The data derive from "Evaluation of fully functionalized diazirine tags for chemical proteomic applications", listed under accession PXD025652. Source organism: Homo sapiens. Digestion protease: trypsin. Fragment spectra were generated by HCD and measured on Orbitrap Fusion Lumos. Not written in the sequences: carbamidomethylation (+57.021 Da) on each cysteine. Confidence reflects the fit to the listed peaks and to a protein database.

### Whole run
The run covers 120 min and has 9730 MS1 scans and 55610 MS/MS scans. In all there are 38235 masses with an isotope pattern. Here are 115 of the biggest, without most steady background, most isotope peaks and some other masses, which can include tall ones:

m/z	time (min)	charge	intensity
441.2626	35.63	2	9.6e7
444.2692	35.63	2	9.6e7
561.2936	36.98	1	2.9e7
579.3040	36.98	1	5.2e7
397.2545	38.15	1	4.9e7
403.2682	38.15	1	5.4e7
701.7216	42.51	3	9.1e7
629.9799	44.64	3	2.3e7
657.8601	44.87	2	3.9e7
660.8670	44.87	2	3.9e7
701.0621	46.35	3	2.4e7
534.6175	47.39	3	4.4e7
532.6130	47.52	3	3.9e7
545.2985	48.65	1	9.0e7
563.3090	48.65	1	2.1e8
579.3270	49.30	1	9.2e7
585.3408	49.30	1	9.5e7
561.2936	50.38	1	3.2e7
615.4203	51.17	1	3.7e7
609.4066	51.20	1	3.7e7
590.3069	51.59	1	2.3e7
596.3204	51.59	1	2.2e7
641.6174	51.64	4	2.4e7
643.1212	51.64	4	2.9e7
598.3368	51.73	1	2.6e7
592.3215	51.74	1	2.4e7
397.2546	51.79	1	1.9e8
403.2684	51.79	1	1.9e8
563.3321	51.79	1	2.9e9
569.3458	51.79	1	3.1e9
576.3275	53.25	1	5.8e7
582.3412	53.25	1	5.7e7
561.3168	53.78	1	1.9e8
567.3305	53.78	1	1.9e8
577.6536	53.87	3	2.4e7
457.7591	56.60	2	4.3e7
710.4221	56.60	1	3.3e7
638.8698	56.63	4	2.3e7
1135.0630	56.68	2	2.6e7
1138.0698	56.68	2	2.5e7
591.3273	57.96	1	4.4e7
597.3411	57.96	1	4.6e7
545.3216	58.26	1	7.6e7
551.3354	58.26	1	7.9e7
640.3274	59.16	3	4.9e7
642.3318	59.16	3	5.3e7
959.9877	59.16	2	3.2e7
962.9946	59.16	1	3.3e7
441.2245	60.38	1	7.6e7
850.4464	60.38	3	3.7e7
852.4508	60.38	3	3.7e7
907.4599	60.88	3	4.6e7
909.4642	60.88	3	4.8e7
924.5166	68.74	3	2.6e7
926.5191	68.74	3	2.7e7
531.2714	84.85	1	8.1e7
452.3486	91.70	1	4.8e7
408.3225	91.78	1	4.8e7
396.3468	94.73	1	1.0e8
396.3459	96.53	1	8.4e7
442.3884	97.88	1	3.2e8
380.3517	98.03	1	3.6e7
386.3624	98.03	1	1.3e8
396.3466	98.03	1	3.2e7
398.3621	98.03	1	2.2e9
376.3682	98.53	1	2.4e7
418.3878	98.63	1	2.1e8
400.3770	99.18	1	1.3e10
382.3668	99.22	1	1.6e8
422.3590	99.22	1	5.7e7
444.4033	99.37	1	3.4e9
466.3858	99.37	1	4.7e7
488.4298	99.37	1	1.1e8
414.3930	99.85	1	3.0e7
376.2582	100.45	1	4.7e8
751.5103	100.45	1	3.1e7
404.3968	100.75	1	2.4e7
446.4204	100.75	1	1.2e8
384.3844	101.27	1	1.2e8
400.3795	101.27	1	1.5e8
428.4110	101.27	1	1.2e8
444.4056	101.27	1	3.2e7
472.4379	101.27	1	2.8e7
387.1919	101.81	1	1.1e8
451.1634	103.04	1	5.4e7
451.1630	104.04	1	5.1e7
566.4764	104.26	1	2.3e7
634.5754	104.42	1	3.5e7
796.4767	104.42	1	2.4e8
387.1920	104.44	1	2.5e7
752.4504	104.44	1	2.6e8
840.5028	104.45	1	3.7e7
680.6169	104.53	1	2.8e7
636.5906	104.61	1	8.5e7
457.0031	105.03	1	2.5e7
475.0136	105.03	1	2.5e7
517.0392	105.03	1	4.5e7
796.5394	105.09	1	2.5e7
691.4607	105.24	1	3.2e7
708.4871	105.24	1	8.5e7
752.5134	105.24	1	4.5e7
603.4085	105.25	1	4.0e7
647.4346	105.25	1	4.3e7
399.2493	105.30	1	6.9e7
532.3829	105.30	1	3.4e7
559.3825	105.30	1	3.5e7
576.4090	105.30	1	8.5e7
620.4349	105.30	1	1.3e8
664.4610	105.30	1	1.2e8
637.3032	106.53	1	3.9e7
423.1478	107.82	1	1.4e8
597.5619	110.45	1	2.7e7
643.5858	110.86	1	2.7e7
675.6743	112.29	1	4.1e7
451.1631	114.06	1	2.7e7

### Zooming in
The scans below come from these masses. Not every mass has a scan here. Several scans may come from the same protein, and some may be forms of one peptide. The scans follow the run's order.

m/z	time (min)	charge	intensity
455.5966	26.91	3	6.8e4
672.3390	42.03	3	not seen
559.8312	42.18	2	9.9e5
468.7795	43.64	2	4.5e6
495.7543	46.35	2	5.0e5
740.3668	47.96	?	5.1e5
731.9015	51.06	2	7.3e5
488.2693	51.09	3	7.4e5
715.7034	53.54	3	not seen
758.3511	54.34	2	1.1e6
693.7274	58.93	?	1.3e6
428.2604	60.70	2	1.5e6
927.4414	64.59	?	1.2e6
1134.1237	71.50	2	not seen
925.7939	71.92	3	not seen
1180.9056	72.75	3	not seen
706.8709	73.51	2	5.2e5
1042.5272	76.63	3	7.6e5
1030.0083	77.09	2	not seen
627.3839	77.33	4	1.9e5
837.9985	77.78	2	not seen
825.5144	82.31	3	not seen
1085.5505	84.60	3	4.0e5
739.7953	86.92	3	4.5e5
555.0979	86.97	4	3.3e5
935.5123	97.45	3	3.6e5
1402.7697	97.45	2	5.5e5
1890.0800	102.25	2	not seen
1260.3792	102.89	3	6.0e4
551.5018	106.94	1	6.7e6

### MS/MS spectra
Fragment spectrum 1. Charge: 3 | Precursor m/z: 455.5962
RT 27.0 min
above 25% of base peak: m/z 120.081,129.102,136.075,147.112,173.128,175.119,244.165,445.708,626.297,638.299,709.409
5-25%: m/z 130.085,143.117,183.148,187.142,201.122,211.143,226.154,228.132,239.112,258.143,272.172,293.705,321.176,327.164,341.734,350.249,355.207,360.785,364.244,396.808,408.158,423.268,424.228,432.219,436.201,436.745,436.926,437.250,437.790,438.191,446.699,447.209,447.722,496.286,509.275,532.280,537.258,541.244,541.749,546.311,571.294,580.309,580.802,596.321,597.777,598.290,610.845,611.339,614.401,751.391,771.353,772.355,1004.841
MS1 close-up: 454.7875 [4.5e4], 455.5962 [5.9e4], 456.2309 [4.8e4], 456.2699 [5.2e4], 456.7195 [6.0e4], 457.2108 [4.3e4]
Peak assignments:
- 147.11: y1
- 321.18: y3
- 436.20: y4
- 537.26: y5
- 638.30: y6
- 751.39: y7
- 129.10: b2 2+
- 614.40: b5
- 364.24: b6 2+
- 130.09: y1-NH3
- 120.08: Imm-F
Hits:
1. KKPLFITTDSSK (prob. 99%)

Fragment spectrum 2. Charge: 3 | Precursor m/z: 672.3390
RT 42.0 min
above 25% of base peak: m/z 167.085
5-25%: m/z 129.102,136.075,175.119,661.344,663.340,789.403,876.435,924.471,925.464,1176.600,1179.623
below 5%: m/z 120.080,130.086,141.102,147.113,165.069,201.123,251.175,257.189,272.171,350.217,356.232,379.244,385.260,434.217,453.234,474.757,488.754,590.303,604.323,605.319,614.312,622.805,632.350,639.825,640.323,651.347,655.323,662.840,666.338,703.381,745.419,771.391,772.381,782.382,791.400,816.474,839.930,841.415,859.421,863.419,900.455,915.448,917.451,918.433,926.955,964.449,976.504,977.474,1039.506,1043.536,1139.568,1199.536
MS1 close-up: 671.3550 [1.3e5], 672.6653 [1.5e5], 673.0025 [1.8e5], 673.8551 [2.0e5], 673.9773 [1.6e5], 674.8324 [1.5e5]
Peak assignments:
- 175.12: y1
- 434.22: y3
- 604.32: y5
- 661.34: y6
- 789.40: y7
- 876.44: y8
- 1039.51: y9
- 1199.54: y10
- 590.30: b6
- 703.38: b7
- 816.47: b8
- 976.50: b9
- 488.75: b9 2+
- 1139.57: b10
- 791.40: b15 2+
- 772.38: y7-NH3
- 915.45: y16-NH3 2+
- 782.38: b15-H2O 2+
- 141.10: a2
- 666.34: parent-H2O 3+
- 350.22: internal VHL
- 632.35: internal PQGVHL
- 136.08: Imm-Y
Hits:
1. APQGVHLICYSQGGLVCR (prob. 90%)

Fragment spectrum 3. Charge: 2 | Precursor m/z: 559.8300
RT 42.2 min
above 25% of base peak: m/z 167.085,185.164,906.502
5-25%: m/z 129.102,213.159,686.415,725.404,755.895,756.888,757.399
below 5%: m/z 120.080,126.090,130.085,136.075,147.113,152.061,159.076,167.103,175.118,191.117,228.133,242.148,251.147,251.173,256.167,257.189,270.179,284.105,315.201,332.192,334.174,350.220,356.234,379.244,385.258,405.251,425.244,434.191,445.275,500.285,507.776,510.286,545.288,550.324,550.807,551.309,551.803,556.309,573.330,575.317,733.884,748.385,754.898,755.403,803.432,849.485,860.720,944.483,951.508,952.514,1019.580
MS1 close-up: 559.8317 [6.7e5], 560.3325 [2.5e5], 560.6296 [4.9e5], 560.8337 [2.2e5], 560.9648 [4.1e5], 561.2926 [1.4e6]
Peak assignments:
- 147.11: y1
- 332.19: y3
- 445.28: y4
- 573.33: y5
- 686.42: y6
- 849.49: y7
- 425.24: y7 2+
- 906.50: y8
- 1019.58: y9
- 213.16: b2
- 270.18: b3
- 129.10: y1-H2O
- 130.09: y1-NH3
- 556.31: y5-NH3
- 185.16: a2
- 551.31: parent-NH3 2+
- 334.17: internal LGY
- 136.08: Imm-Y
Hits:
1. VLGYIQLGQK (prob. 99%)

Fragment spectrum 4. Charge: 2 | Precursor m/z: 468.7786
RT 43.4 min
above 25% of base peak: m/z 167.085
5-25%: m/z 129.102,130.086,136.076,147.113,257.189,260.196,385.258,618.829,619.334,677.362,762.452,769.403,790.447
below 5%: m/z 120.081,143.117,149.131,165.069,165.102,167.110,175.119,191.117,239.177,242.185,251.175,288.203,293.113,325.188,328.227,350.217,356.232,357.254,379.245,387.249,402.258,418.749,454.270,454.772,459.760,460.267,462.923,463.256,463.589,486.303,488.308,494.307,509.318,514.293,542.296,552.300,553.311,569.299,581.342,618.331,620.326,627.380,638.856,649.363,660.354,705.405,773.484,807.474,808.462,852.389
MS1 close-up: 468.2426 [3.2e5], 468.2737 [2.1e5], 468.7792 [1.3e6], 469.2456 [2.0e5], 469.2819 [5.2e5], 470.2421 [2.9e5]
Peak assignments:
- 147.11: y1
- 260.20: y2
- 552.30: y4
- 808.46: y6
- 385.26: b3
- 514.29: b4
- 677.36: b5
- 790.45: b6
- 129.10: y1-H2O
- 130.09: y1-NH3
- 242.19: y2-H2O
- 357.25: a3
- 486.30: a4
- 649.36: a5
- 762.45: a6
- 460.27: parent-NH3 2+
- 136.08: Imm-Y
Hits:
1. KKQEYLK (prob. 95%)

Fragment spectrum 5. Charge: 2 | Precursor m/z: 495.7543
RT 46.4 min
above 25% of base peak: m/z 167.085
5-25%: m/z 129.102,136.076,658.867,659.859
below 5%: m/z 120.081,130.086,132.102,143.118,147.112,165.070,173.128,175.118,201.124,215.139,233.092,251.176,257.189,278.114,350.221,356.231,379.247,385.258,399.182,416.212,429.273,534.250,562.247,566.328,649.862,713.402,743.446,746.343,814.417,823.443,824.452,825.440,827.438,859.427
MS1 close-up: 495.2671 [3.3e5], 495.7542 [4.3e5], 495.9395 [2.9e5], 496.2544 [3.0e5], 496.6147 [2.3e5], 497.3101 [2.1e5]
Peak assignments:
- 132.10: y1
- 429.27: y4
- 566.33: y5
- 713.40: y6
- 827.44: y7
- 278.11: b2
- 562.25: b4
- 534.25: a4
- 120.08: Imm-F
- 136.08: Imm-Y
Hits:
1. YNFHPSLL (prob. 99%)

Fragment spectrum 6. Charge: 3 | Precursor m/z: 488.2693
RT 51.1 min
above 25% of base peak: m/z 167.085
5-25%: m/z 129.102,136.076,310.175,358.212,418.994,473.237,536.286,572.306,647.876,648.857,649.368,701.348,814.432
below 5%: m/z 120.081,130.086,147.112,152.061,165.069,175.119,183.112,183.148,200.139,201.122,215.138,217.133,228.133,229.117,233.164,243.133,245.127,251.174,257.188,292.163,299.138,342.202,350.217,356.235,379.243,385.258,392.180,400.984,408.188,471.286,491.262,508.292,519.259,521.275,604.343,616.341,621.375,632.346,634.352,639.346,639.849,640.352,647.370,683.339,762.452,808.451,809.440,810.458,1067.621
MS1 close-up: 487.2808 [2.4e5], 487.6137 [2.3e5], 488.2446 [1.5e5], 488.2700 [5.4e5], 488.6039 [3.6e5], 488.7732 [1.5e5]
Peak assignments:
- 147.11: y1
- 310.18: y2
- 473.24: y3
- 572.31: y4
- 701.35: y5
- 814.43: y6
- 292.16: b2
- 536.29: b4
- 649.37: b5
- 762.45: b6
- 129.10: y1-H2O
- 130.09: y1-NH3
- 683.34: y5-H2O
- 519.26: b4-NH3
- 632.35: b5-NH3
- 508.29: a4
- 621.38: a5
- 342.20: internal LEV
- 358.21: internal PFI
- 392.18: internal EVY
- 408.19: internal YPF
- 521.28: internal YPFI
- 120.08: Imm-F
- 136.08: Imm-Y
Hits:
1. KYPFILEVYYK (prob. 99%)

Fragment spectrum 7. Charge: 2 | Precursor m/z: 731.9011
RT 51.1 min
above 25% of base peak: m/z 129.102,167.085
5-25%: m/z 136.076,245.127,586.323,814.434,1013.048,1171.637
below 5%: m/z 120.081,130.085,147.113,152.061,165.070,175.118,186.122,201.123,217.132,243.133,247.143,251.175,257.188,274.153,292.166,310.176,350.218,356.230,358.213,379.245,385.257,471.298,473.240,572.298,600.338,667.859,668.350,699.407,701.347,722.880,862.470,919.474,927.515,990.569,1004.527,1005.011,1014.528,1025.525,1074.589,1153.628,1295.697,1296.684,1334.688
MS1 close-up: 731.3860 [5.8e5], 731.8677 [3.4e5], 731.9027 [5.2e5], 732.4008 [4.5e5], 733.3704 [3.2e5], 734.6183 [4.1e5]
The same neutral mass as scan 6, at another charge and at about the same time. Shared peaks include scan 6's b2, y1, y2, y3, y5 and y6.
Peak assignments:
- 147.11: y1
- 310.18: y2
- 473.24: y3
- 701.35: y5
- 814.43: y6
- 927.52: y7
- 1074.59: y8
- 1171.64: y9
- 586.32: y9 2+
- 1334.69: y10
- 667.86: y10 2+
- 292.17: b2
- 990.57: b8
- 1153.63: b9
- 129.10: y1-H2O
- 130.09: y1-NH3
- 274.15: b2-H2O
- 358.21: internal PFI
- 471.30: internal PFIL
- 600.34: internal PFILE
- 699.41: internal PFILEV
- 120.08: Imm-F
- 136.08: Imm-Y
Hits:
1. KYPFILEVYYK (prob. 99%)

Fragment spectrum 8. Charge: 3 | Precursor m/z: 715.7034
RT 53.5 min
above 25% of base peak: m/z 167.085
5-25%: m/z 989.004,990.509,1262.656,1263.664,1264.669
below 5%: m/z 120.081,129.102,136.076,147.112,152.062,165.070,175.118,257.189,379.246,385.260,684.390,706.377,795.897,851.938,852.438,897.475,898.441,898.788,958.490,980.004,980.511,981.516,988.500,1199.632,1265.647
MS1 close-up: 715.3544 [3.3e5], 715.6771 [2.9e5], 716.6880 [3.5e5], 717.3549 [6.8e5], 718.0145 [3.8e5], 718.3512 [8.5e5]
Peak assignments: no assignments
Hits: unassigned

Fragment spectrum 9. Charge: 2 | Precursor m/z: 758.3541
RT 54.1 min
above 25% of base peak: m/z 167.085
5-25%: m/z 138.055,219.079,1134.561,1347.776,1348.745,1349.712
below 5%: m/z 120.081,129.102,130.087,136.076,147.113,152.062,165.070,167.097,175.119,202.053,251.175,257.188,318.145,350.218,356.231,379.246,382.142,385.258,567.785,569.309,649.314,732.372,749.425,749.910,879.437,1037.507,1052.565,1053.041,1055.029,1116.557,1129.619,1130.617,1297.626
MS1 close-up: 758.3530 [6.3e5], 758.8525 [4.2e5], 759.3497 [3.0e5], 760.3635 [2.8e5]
Peak assignments:
- 147.11: y1
- 569.31: y4
- 732.37: y5
- 879.44: y6
- 1037.51: y8
- 1134.56: y9
- 567.79: y9 2+
- 1297.63: y10
- 649.31: y10 2+
- 219.08: b2
- 382.14: b3
- 129.10: y1-H2O
- 130.09: y1-NH3
- 1116.56: y9-H2O
- 318.15: b3-CH4SO
- 120.08: Imm-F
- 136.08: Imm-Y
Hits:
1. AM(+15.99)YPGTFYFQFK (prob. 99%)

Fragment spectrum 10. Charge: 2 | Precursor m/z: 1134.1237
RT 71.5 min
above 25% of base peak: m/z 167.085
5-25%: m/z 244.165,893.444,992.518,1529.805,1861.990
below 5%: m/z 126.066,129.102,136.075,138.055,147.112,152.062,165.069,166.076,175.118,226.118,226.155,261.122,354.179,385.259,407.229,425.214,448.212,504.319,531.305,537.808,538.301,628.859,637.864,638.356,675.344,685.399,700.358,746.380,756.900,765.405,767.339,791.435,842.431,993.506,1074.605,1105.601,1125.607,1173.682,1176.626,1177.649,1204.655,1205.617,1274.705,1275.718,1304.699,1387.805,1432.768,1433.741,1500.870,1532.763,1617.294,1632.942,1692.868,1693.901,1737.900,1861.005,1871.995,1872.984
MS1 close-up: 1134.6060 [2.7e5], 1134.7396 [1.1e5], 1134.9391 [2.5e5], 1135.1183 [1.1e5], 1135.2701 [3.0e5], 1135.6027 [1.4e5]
Peak assignments:
- 147.11: y1
- 244.17: y2
- 407.23: y3
- 767.34: y6
- 993.51: y8
- 531.31: b5
- 1074.61: b10
- 537.81: b10 2+
- 1173.68: b11
- 1274.71: b12
- 637.86: b12 2+
- 1387.81: b13
- 1500.87: b14
- 1861.01: b17
- 129.10: y1-H2O
- 226.16: y2-H2O
- 628.86: b12-H2O 2+
- 685.40: b13-H2O 2+
- 1125.61: parent-NH3 2+
- 136.08: Imm-Y
- 1275.72: b12 iso1
Hits:
1. ARGFVPYIGIVTILMNDYPK (prob. 90%)

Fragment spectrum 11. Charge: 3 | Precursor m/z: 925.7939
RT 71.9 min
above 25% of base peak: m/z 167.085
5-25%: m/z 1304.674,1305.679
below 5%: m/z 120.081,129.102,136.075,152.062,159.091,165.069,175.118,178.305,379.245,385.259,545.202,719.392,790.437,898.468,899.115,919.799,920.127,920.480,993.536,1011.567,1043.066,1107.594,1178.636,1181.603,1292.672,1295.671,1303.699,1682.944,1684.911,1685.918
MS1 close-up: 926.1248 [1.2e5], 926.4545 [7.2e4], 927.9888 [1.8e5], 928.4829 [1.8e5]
Peak assignments:
- 175.12: y1
- 719.39: y6
- 790.44: y7
- 1304.67: y12
- 993.54: y17 2+
- 1043.07: y18 2+
- 1107.59: y19 2+
- 1295.67: y22 2+
- 545.20: b5-NH3
- 919.80: parent-H2O 3+
- 920.13: parent-NH3 3+
- 120.08: Imm-F
- 159.09: Imm-W
Hits:
1. QGDNFEVWERPLSGLAWAVAM(+15.99)INR (prob. 90%)

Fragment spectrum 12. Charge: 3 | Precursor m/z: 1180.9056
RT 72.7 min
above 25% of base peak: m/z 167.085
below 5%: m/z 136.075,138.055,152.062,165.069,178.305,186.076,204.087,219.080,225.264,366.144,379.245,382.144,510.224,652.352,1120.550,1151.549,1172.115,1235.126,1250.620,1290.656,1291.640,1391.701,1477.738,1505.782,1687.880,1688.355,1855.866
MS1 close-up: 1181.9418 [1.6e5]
Peak assignments:
- 652.35: y6
- 1151.55: y10
- 1250.62: y11
- 1477.74: y13
- 1855.87: y16
- 1120.55: y19 2+
- 1235.13: y22 2+
- 1505.78: y27 2+
- 219.08: b2
- 382.14: b3
- 1290.66: y23-NH3 2+
- 136.08: Imm-Y
Hits:
1. AM(+15.99)YFTQALQAGTVWVNTYNIVTCHTPFGGFK selected as M+2 (prob. 85%)

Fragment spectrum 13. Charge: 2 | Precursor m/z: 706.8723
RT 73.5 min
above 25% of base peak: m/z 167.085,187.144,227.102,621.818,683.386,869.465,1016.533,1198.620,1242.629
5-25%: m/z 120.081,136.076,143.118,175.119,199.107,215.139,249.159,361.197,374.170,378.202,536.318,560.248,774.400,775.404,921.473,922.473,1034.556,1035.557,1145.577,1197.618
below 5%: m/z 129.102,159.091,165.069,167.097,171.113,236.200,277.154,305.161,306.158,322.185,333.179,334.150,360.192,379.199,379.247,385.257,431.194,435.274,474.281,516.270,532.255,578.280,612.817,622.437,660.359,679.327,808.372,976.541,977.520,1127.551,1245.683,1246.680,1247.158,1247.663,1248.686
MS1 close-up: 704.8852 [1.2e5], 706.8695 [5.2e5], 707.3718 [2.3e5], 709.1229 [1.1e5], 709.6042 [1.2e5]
Peak assignments:
- 175.12: y1
- 322.19: y2
- 435.27: y3
- 536.32: y4
- 683.39: y5
- 869.47: y6
- 1016.53: y7
- 1145.58: y8
- 1242.63: y9
- 621.82: y9 2+
- 171.11: b2
- 305.16: y2-NH3
- 612.82: y9-H2O 2+
- 379.20: b4-H2O
- 143.12: a2
- 374.17: internal PEF
- 560.25: internal PEFW
- 120.08: Imm-F
- 159.09: Imm-W
Hits:
1. GIPEFWFTIFR (prob. 99%)
Probable second peptide in the scan: TLYLFNWIWR [z=2] - b2 215.14, y2 361.20, b3 378.20, y3 474.28, y4 660.36, y5 774.40, y6 921.47, y7 1034.56, y8 1197.62

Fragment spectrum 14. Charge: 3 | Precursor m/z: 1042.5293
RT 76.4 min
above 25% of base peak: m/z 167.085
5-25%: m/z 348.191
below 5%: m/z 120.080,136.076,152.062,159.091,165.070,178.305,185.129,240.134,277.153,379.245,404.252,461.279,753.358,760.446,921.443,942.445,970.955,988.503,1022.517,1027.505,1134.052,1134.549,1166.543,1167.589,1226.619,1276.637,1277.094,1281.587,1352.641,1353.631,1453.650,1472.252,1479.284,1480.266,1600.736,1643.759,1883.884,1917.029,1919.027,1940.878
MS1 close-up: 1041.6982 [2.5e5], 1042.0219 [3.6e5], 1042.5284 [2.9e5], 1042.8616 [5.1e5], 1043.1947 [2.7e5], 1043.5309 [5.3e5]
Peak assignments:
- 753.36: y6
- 921.44: y8
- 1022.52: y9
- 1166.54: y11
- 1281.59: y12
- 1352.64: y13
- 1453.65: y14
- 1600.74: y15
- 1883.88: y17
- 942.45: y17 2+
- 1940.88: y18
- 970.96: y18 2+
- 1027.51: y19 2+
- 1134.05: y21 2+
- 1276.64: y23 2+
- 185.13: b2
- 348.19: b3
- 461.28: b4
- 760.45: b6
- 120.08: Imm-F
- 136.08: Imm-Y
- 159.09: Imm-W
- 1134.55: y21 2+ iso1
Hits:
1. ALYLLWVNVLGPWFTADSGTPAPEHNEK (prob. 99%)

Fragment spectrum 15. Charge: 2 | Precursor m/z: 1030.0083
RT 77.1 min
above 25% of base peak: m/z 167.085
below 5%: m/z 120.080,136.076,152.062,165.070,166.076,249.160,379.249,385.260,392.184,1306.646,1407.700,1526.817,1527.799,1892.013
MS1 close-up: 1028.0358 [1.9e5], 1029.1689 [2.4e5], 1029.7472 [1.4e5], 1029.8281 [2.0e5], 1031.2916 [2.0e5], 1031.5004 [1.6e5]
Peak assignments:
- 1306.65: y11
- 1407.70: y12
- 392.18: b3
- 249.16: a2
- 120.08: Imm-F
- 136.08: Imm-Y
Hits:
1. YLDLFTSFISLYNTSM(+15.99)K (prob. 60%)

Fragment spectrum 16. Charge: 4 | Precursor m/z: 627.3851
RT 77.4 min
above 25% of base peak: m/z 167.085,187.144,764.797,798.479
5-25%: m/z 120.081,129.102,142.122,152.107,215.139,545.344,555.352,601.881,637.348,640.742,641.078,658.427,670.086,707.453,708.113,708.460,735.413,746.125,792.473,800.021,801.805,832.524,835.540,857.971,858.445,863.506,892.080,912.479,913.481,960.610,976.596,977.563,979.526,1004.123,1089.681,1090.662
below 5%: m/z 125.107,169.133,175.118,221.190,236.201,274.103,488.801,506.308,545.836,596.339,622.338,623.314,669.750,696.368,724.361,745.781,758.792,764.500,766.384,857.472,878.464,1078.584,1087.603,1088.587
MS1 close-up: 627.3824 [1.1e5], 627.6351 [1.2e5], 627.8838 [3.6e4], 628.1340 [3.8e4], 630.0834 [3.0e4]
Peak assignments:
- 175.12: y1
- 622.34: y4
- 735.41: y5
- 863.51: y6
- 976.60: y7
- 488.80: y7 2+
- 1089.68: y8
- 545.34: y8 2+
- 601.88: y9 2+
- 658.43: y10 2+
- 764.50: y12 2+
- 800.02: y13 2+
- 835.54: y14 2+
- 892.08: y15 2+
- 960.61: y16 2+
- 640.74: y16 3+
- 1004.12: y17 2+
- 669.75: y17 3+
- 707.45: y18 3+
- 745.78: y19 3+
- 764.80: y20 3+
- 798.48: y21 3+
- 215.14: b2
- 724.36: b7
- 979.53: b10
- 596.34: b12 2+
- 187.14: a2
- 696.37: a7
- 274.10: internal TGD
- 641.08: y16 3+ iso1
- 670.09: y17 3+ iso1
Hits:
1. LTGDLSHLAAIVILLLKIW(+31.99)KTR (prob. 85%)

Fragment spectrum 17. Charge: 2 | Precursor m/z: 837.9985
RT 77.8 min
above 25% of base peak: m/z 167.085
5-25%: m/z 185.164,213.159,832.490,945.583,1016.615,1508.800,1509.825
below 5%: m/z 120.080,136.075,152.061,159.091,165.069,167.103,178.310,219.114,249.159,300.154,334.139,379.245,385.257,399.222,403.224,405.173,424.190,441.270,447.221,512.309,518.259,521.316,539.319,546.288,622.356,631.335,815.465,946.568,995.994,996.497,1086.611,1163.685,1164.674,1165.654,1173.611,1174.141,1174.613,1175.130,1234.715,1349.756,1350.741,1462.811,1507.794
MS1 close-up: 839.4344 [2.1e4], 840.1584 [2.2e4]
Peak assignments:
- 521.32: y4
- 622.36: y5
- 832.49: y7
- 945.58: y8
- 1016.62: y9
- 1163.69: y10
- 1234.72: y11
- 1349.76: y12
- 1462.81: y13
- 213.16: b2
- 441.27: b4
- 512.31: b5
- 815.47: y7-NH3
- 185.16: a2
- 300.15: internal LDA
- 334.14: internal DAF
- 399.22: internal VLDA
- 447.22: internal LDAF
- 539.32: internal PLTNL
- 120.08: Imm-F
Hits:
1. LVLDAFALPLTNLFK (prob. 90%)

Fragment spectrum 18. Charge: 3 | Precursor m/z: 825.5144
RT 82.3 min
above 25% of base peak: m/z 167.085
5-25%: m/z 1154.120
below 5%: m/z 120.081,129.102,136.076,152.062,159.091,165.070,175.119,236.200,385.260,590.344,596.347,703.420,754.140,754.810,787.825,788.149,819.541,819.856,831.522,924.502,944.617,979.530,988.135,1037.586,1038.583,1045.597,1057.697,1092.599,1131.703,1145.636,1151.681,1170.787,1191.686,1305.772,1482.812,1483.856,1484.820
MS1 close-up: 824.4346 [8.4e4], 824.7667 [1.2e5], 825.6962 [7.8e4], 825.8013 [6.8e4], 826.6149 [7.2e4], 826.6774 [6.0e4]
Relative to scan 16, the neutral mass is about 31.99 Da lighter. Recurring here: scan 16's b10, b12 2+ and y1. Shifted by that mass: that scan's y4 to 590.34, y5 to 703.42, y6 to 831.52, y7 to 944.62, y8 to 1057.70.
Peak assignments:
- 175.12: y1
- 590.34: y4
- 703.42: y5
- 831.52: y6
- 944.62: y7
- 1057.70: y8
- 1170.79: y9
- 819.54: y14 2+
- 988.14: y17 2+
- 754.14: y20 3+
- 787.83: y21 3+
- 979.53: b10
- 1092.60: b11
- 1191.69: b12
- 596.35: b12 2+
- 819.86: parent-NH3 3+
- 159.09: Imm-W
Hits:
1. LTGDLSHLAAIVILLLKIWKTR (prob. 99%)

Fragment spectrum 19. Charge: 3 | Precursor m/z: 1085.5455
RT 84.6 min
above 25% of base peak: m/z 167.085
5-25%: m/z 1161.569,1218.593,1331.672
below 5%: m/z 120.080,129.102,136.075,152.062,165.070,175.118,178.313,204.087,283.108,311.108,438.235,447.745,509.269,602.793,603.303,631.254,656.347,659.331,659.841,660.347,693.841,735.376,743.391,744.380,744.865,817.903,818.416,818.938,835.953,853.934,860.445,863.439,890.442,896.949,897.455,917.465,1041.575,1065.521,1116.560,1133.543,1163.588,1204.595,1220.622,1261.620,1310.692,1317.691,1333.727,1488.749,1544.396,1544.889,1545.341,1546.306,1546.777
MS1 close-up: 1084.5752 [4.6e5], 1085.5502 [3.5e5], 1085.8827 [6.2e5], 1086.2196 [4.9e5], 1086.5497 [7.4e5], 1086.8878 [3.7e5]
Peak assignments:
- 438.24: y4
- 509.27: y5
- 656.35: y6
- 860.45: y8
- 917.47: y9
- 1161.57: y11
- 1218.59: y12
- 1331.67: y13
- 311.11: b2
- 1133.54: b9
- 1204.60: b10
- 602.79: b10 2+
- 1317.69: b11
- 659.33: b11 2+
- 129.10: y1-H2O
- 693.84: b12-H2O 2+
- 1488.75: b13-NH3
- 744.38: b13-H2O 2+
- 744.87: b13-NH3 2+
- 817.90: b14-H2O 2+
- 896.95: b16-H2O 2+
- 283.11: a2
- 120.08: Imm-F
- 136.08: Imm-Y
- 897.46: b16-H2O 2+ iso1
Hits:
1. M(+15.99)YPFQIHSIALSTFASLIGPFGGFFASGFK (prob. 90%)

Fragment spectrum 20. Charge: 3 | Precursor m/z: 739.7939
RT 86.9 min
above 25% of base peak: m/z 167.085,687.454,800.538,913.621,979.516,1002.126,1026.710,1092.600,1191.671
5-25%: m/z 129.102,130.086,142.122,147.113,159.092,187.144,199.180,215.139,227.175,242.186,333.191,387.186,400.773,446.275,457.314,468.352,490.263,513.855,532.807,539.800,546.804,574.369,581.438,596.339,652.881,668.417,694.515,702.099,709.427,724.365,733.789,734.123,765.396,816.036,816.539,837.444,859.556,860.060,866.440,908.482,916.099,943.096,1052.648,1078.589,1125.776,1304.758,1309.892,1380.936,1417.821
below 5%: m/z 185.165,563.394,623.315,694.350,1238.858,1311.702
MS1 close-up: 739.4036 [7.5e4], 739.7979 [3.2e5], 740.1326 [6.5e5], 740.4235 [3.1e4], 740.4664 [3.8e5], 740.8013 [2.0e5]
Compared with scan 18, the neutral mass is about 257.16 Da lighter. The peaks in common include that scan's b10, b11, b12 and b12 2+. Moved by the same mass: scan 18's y4 to 333.19 (y2 here), y6 to 574.37 (y4 here), y7 to 687.45 (y5 here), y8 to 800.54 (y6 here), y9 to 913.62 (y7 here).
Peak assignments:
- 147.11: y1
- 333.19: y2
- 446.28: y3
- 574.37: y4
- 687.45: y5
- 800.54: y6
- 400.77: y6 2+
- 913.62: y7
- 457.31: y7 2+
- 1026.71: y8
- 513.86: y8 2+
- 1125.78: y9
- 563.39: y9 2+
- 1238.86: y10
- 1309.89: y11
- 1380.94: y12
- 816.04: y14 2+
- 859.56: y15 2+
- 916.10: y16 2+
- 1002.13: y18 2+
- 668.42: y18 3+
- 1052.65: y19 2+
- 702.10: y19 3+
- 215.14: b2
- 387.19: b4
- 724.37: b7
- 837.44: b8
- 908.48: b9
- 979.52: b10
- 490.26: b10 2+
- 1092.60: b11
- 546.80: b11 2+
- 1191.67: b12
- 596.34: b12 2+
- 1304.76: b13
- 652.88: b13 2+
- 709.43: b14 2+
- 943.10: b18 2+
- 129.10: y1-H2O
- 130.09: y1-NH3
- 187.14: a2
- 733.79: parent-H2O 3+
- 734.12: parent-NH3 3+
- 199.18: internal IL-CO
- 227.18: internal IL
- 242.19: internal LK
- 468.35: internal LLLK
- 159.09: Imm-W
- 816.54: y14 2+ iso1
- 860.06: y15 2+ iso1
Hits:
1. LTGDLSHLAAIVILLLKIWK (prob. 99%)

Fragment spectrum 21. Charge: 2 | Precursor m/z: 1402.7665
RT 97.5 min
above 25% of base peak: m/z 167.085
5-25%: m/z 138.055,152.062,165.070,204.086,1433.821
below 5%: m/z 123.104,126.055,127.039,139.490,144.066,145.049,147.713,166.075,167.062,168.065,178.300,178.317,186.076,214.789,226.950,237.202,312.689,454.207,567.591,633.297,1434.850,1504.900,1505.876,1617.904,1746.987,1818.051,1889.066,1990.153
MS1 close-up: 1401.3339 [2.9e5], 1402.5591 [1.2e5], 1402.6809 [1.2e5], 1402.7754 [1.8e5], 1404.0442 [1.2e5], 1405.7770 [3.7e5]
Peak assignments:
- 1433.82: y12
- 1504.90: y13
- 1746.99: y15
- 1818.05: y16
- 1889.07: y17
- 1990.15: y18
- 454.21: b5
Hits:
1. GPNNATLFTAAEIAPFVEILLTNLFK (prob. 90%)

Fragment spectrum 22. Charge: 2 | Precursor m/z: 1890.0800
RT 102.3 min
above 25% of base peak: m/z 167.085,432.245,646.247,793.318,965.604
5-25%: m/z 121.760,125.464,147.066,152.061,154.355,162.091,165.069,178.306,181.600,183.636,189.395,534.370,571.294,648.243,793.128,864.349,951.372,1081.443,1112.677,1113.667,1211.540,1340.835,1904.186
Peak assignments:
- 432.25: y4
- 965.60: y9
- 1112.68: y10
- 646.25: b5
- 793.32: b6
- 864.35: b7
- 951.37: b8
- 1211.54: b10
- 1081.44: b9-NH3
Hits:
1. (+27.99)-M(+15.99)NENLFASFIAPTILGLPAAVLIILFPPLLIPTSK (prob. 40%)

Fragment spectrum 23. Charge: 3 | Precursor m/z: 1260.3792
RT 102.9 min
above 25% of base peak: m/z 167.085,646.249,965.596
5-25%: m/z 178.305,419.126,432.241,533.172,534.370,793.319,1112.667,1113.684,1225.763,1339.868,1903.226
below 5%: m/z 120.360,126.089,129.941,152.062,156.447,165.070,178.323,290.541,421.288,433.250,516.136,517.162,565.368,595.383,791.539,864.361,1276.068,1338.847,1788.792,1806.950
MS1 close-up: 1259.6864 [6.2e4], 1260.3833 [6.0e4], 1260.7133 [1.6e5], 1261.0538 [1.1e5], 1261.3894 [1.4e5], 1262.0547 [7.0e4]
Peak assignments:
- 432.24: y4
- 965.60: y9
- 1112.67: y10
- 1225.76: y11
- 1338.85: y12
- 1903.23: y18
- 419.13: b3
- 533.17: b4
- 646.25: b5
- 793.32: b6
- 864.36: b7
- 516.14: b4-NH3
- 534.37: internal PPLLI
- 595.38: internal PTILGL
Hits:
1. (+27.99)-M(+15.99)NENLFASFIAPTILGLPAAVLIILFPPLLIPTSK (prob. 40%)

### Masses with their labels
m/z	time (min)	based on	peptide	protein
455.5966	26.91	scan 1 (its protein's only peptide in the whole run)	KKPLFITTDSSK	KDM3B (rests on one peptide)
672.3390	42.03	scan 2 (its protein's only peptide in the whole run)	APQGVHLICYSQGGLVCR	PPT2 (rests on one peptide)
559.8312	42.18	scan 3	VLGYIQLGQK	ALDH1B1
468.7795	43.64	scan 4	KKQEYLK	UTP11
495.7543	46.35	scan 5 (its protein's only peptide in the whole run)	YNFHPSLL	PGAP4 (rests on one peptide)
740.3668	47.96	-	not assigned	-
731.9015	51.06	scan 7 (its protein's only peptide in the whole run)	KYPFILEVYYK	CEBPZOS (rests on one peptide)
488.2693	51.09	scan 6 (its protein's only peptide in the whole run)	KYPFILEVYYK	CEBPZOS (rests on one peptide)
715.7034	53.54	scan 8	not assigned	-
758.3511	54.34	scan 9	AM(+15.99)YPGTFYFQFK	APOBEC3C
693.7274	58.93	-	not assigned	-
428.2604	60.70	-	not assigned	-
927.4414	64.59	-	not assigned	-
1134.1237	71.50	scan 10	ARGFVPYIGIVTILMNDYPK	SEC11A
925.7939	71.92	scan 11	QGDNFEVWERPLSGLAWAVAM(+15.99)INR	GLA
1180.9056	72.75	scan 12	AM(+15.99)YFTQALQAGTVWVNTYNIVTCHTPFGGFK selected as M+2	ALDH1B1
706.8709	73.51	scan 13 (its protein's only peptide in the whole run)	GIPEFWFTIFR	NAP1L4 (rests on one peptide)
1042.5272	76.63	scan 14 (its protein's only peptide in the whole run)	ALYLLWVNVLGPWFTADSGTPAPEHNEK	TMEM208 (rests on one peptide)
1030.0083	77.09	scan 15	YLDLFTSFISLYNTSM(+15.99)K (uncertain)	KDELR2, if the peptide is right
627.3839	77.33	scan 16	LTGDLSHLAAIVILLLKIW(+31.99)KTR	KDELR2
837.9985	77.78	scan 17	LVLDAFALPLTNLFK	CSE1L
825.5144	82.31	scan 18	LTGDLSHLAAIVILLLKIWKTR	KDELR2
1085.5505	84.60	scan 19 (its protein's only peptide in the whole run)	M(+15.99)YPFQIHSIALSTFASLIGPFGGFFASGFK	CDS2 (rests on one peptide)
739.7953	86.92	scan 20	LTGDLSHLAAIVILLLKIWK	KDELR2
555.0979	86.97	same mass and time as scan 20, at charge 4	LTGDLSHLAAIVILLLKIWK	KDELR2
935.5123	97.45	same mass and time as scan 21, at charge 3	GPNNATLFTAAEIAPFVEILLTNLFK	CSE1L
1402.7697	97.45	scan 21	GPNNATLFTAAEIAPFVEILLTNLFK	CSE1L
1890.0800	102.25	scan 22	(+27.99)-M(+15.99)NENLFASFIAPTILGLPAAVLIILFPPLLIPTSK (only a guess)	MT-ATP6, if the peptide is right
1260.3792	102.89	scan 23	(+27.99)-M(+15.99)NENLFASFIAPTILGLPAAVLIILFPPLLIPTSK (only a guess)	MT-ATP6, if the peptide is right
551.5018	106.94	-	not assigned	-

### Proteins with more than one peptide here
- Scans 3 and 12: 2 peptides of Aldehyde dehydrogenase X, mitochondrial (ALDH1B1, P30837). These scans cover residues 370-379 and 456-486 of its 517 residues.
- Scans 16, 18 and 20: 2 peptides of ER lumen protein-retaining receptor 2 (KDELR2, P33947). These scans cover residues 6-27 of its 212 residues. Scan 15 may belong here too.
- Scans 17 and 21: 2 peptides of Exportin-2 (CSE1L, P55060). These scans cover residues 175-189 and 534-559 of its 971 residues.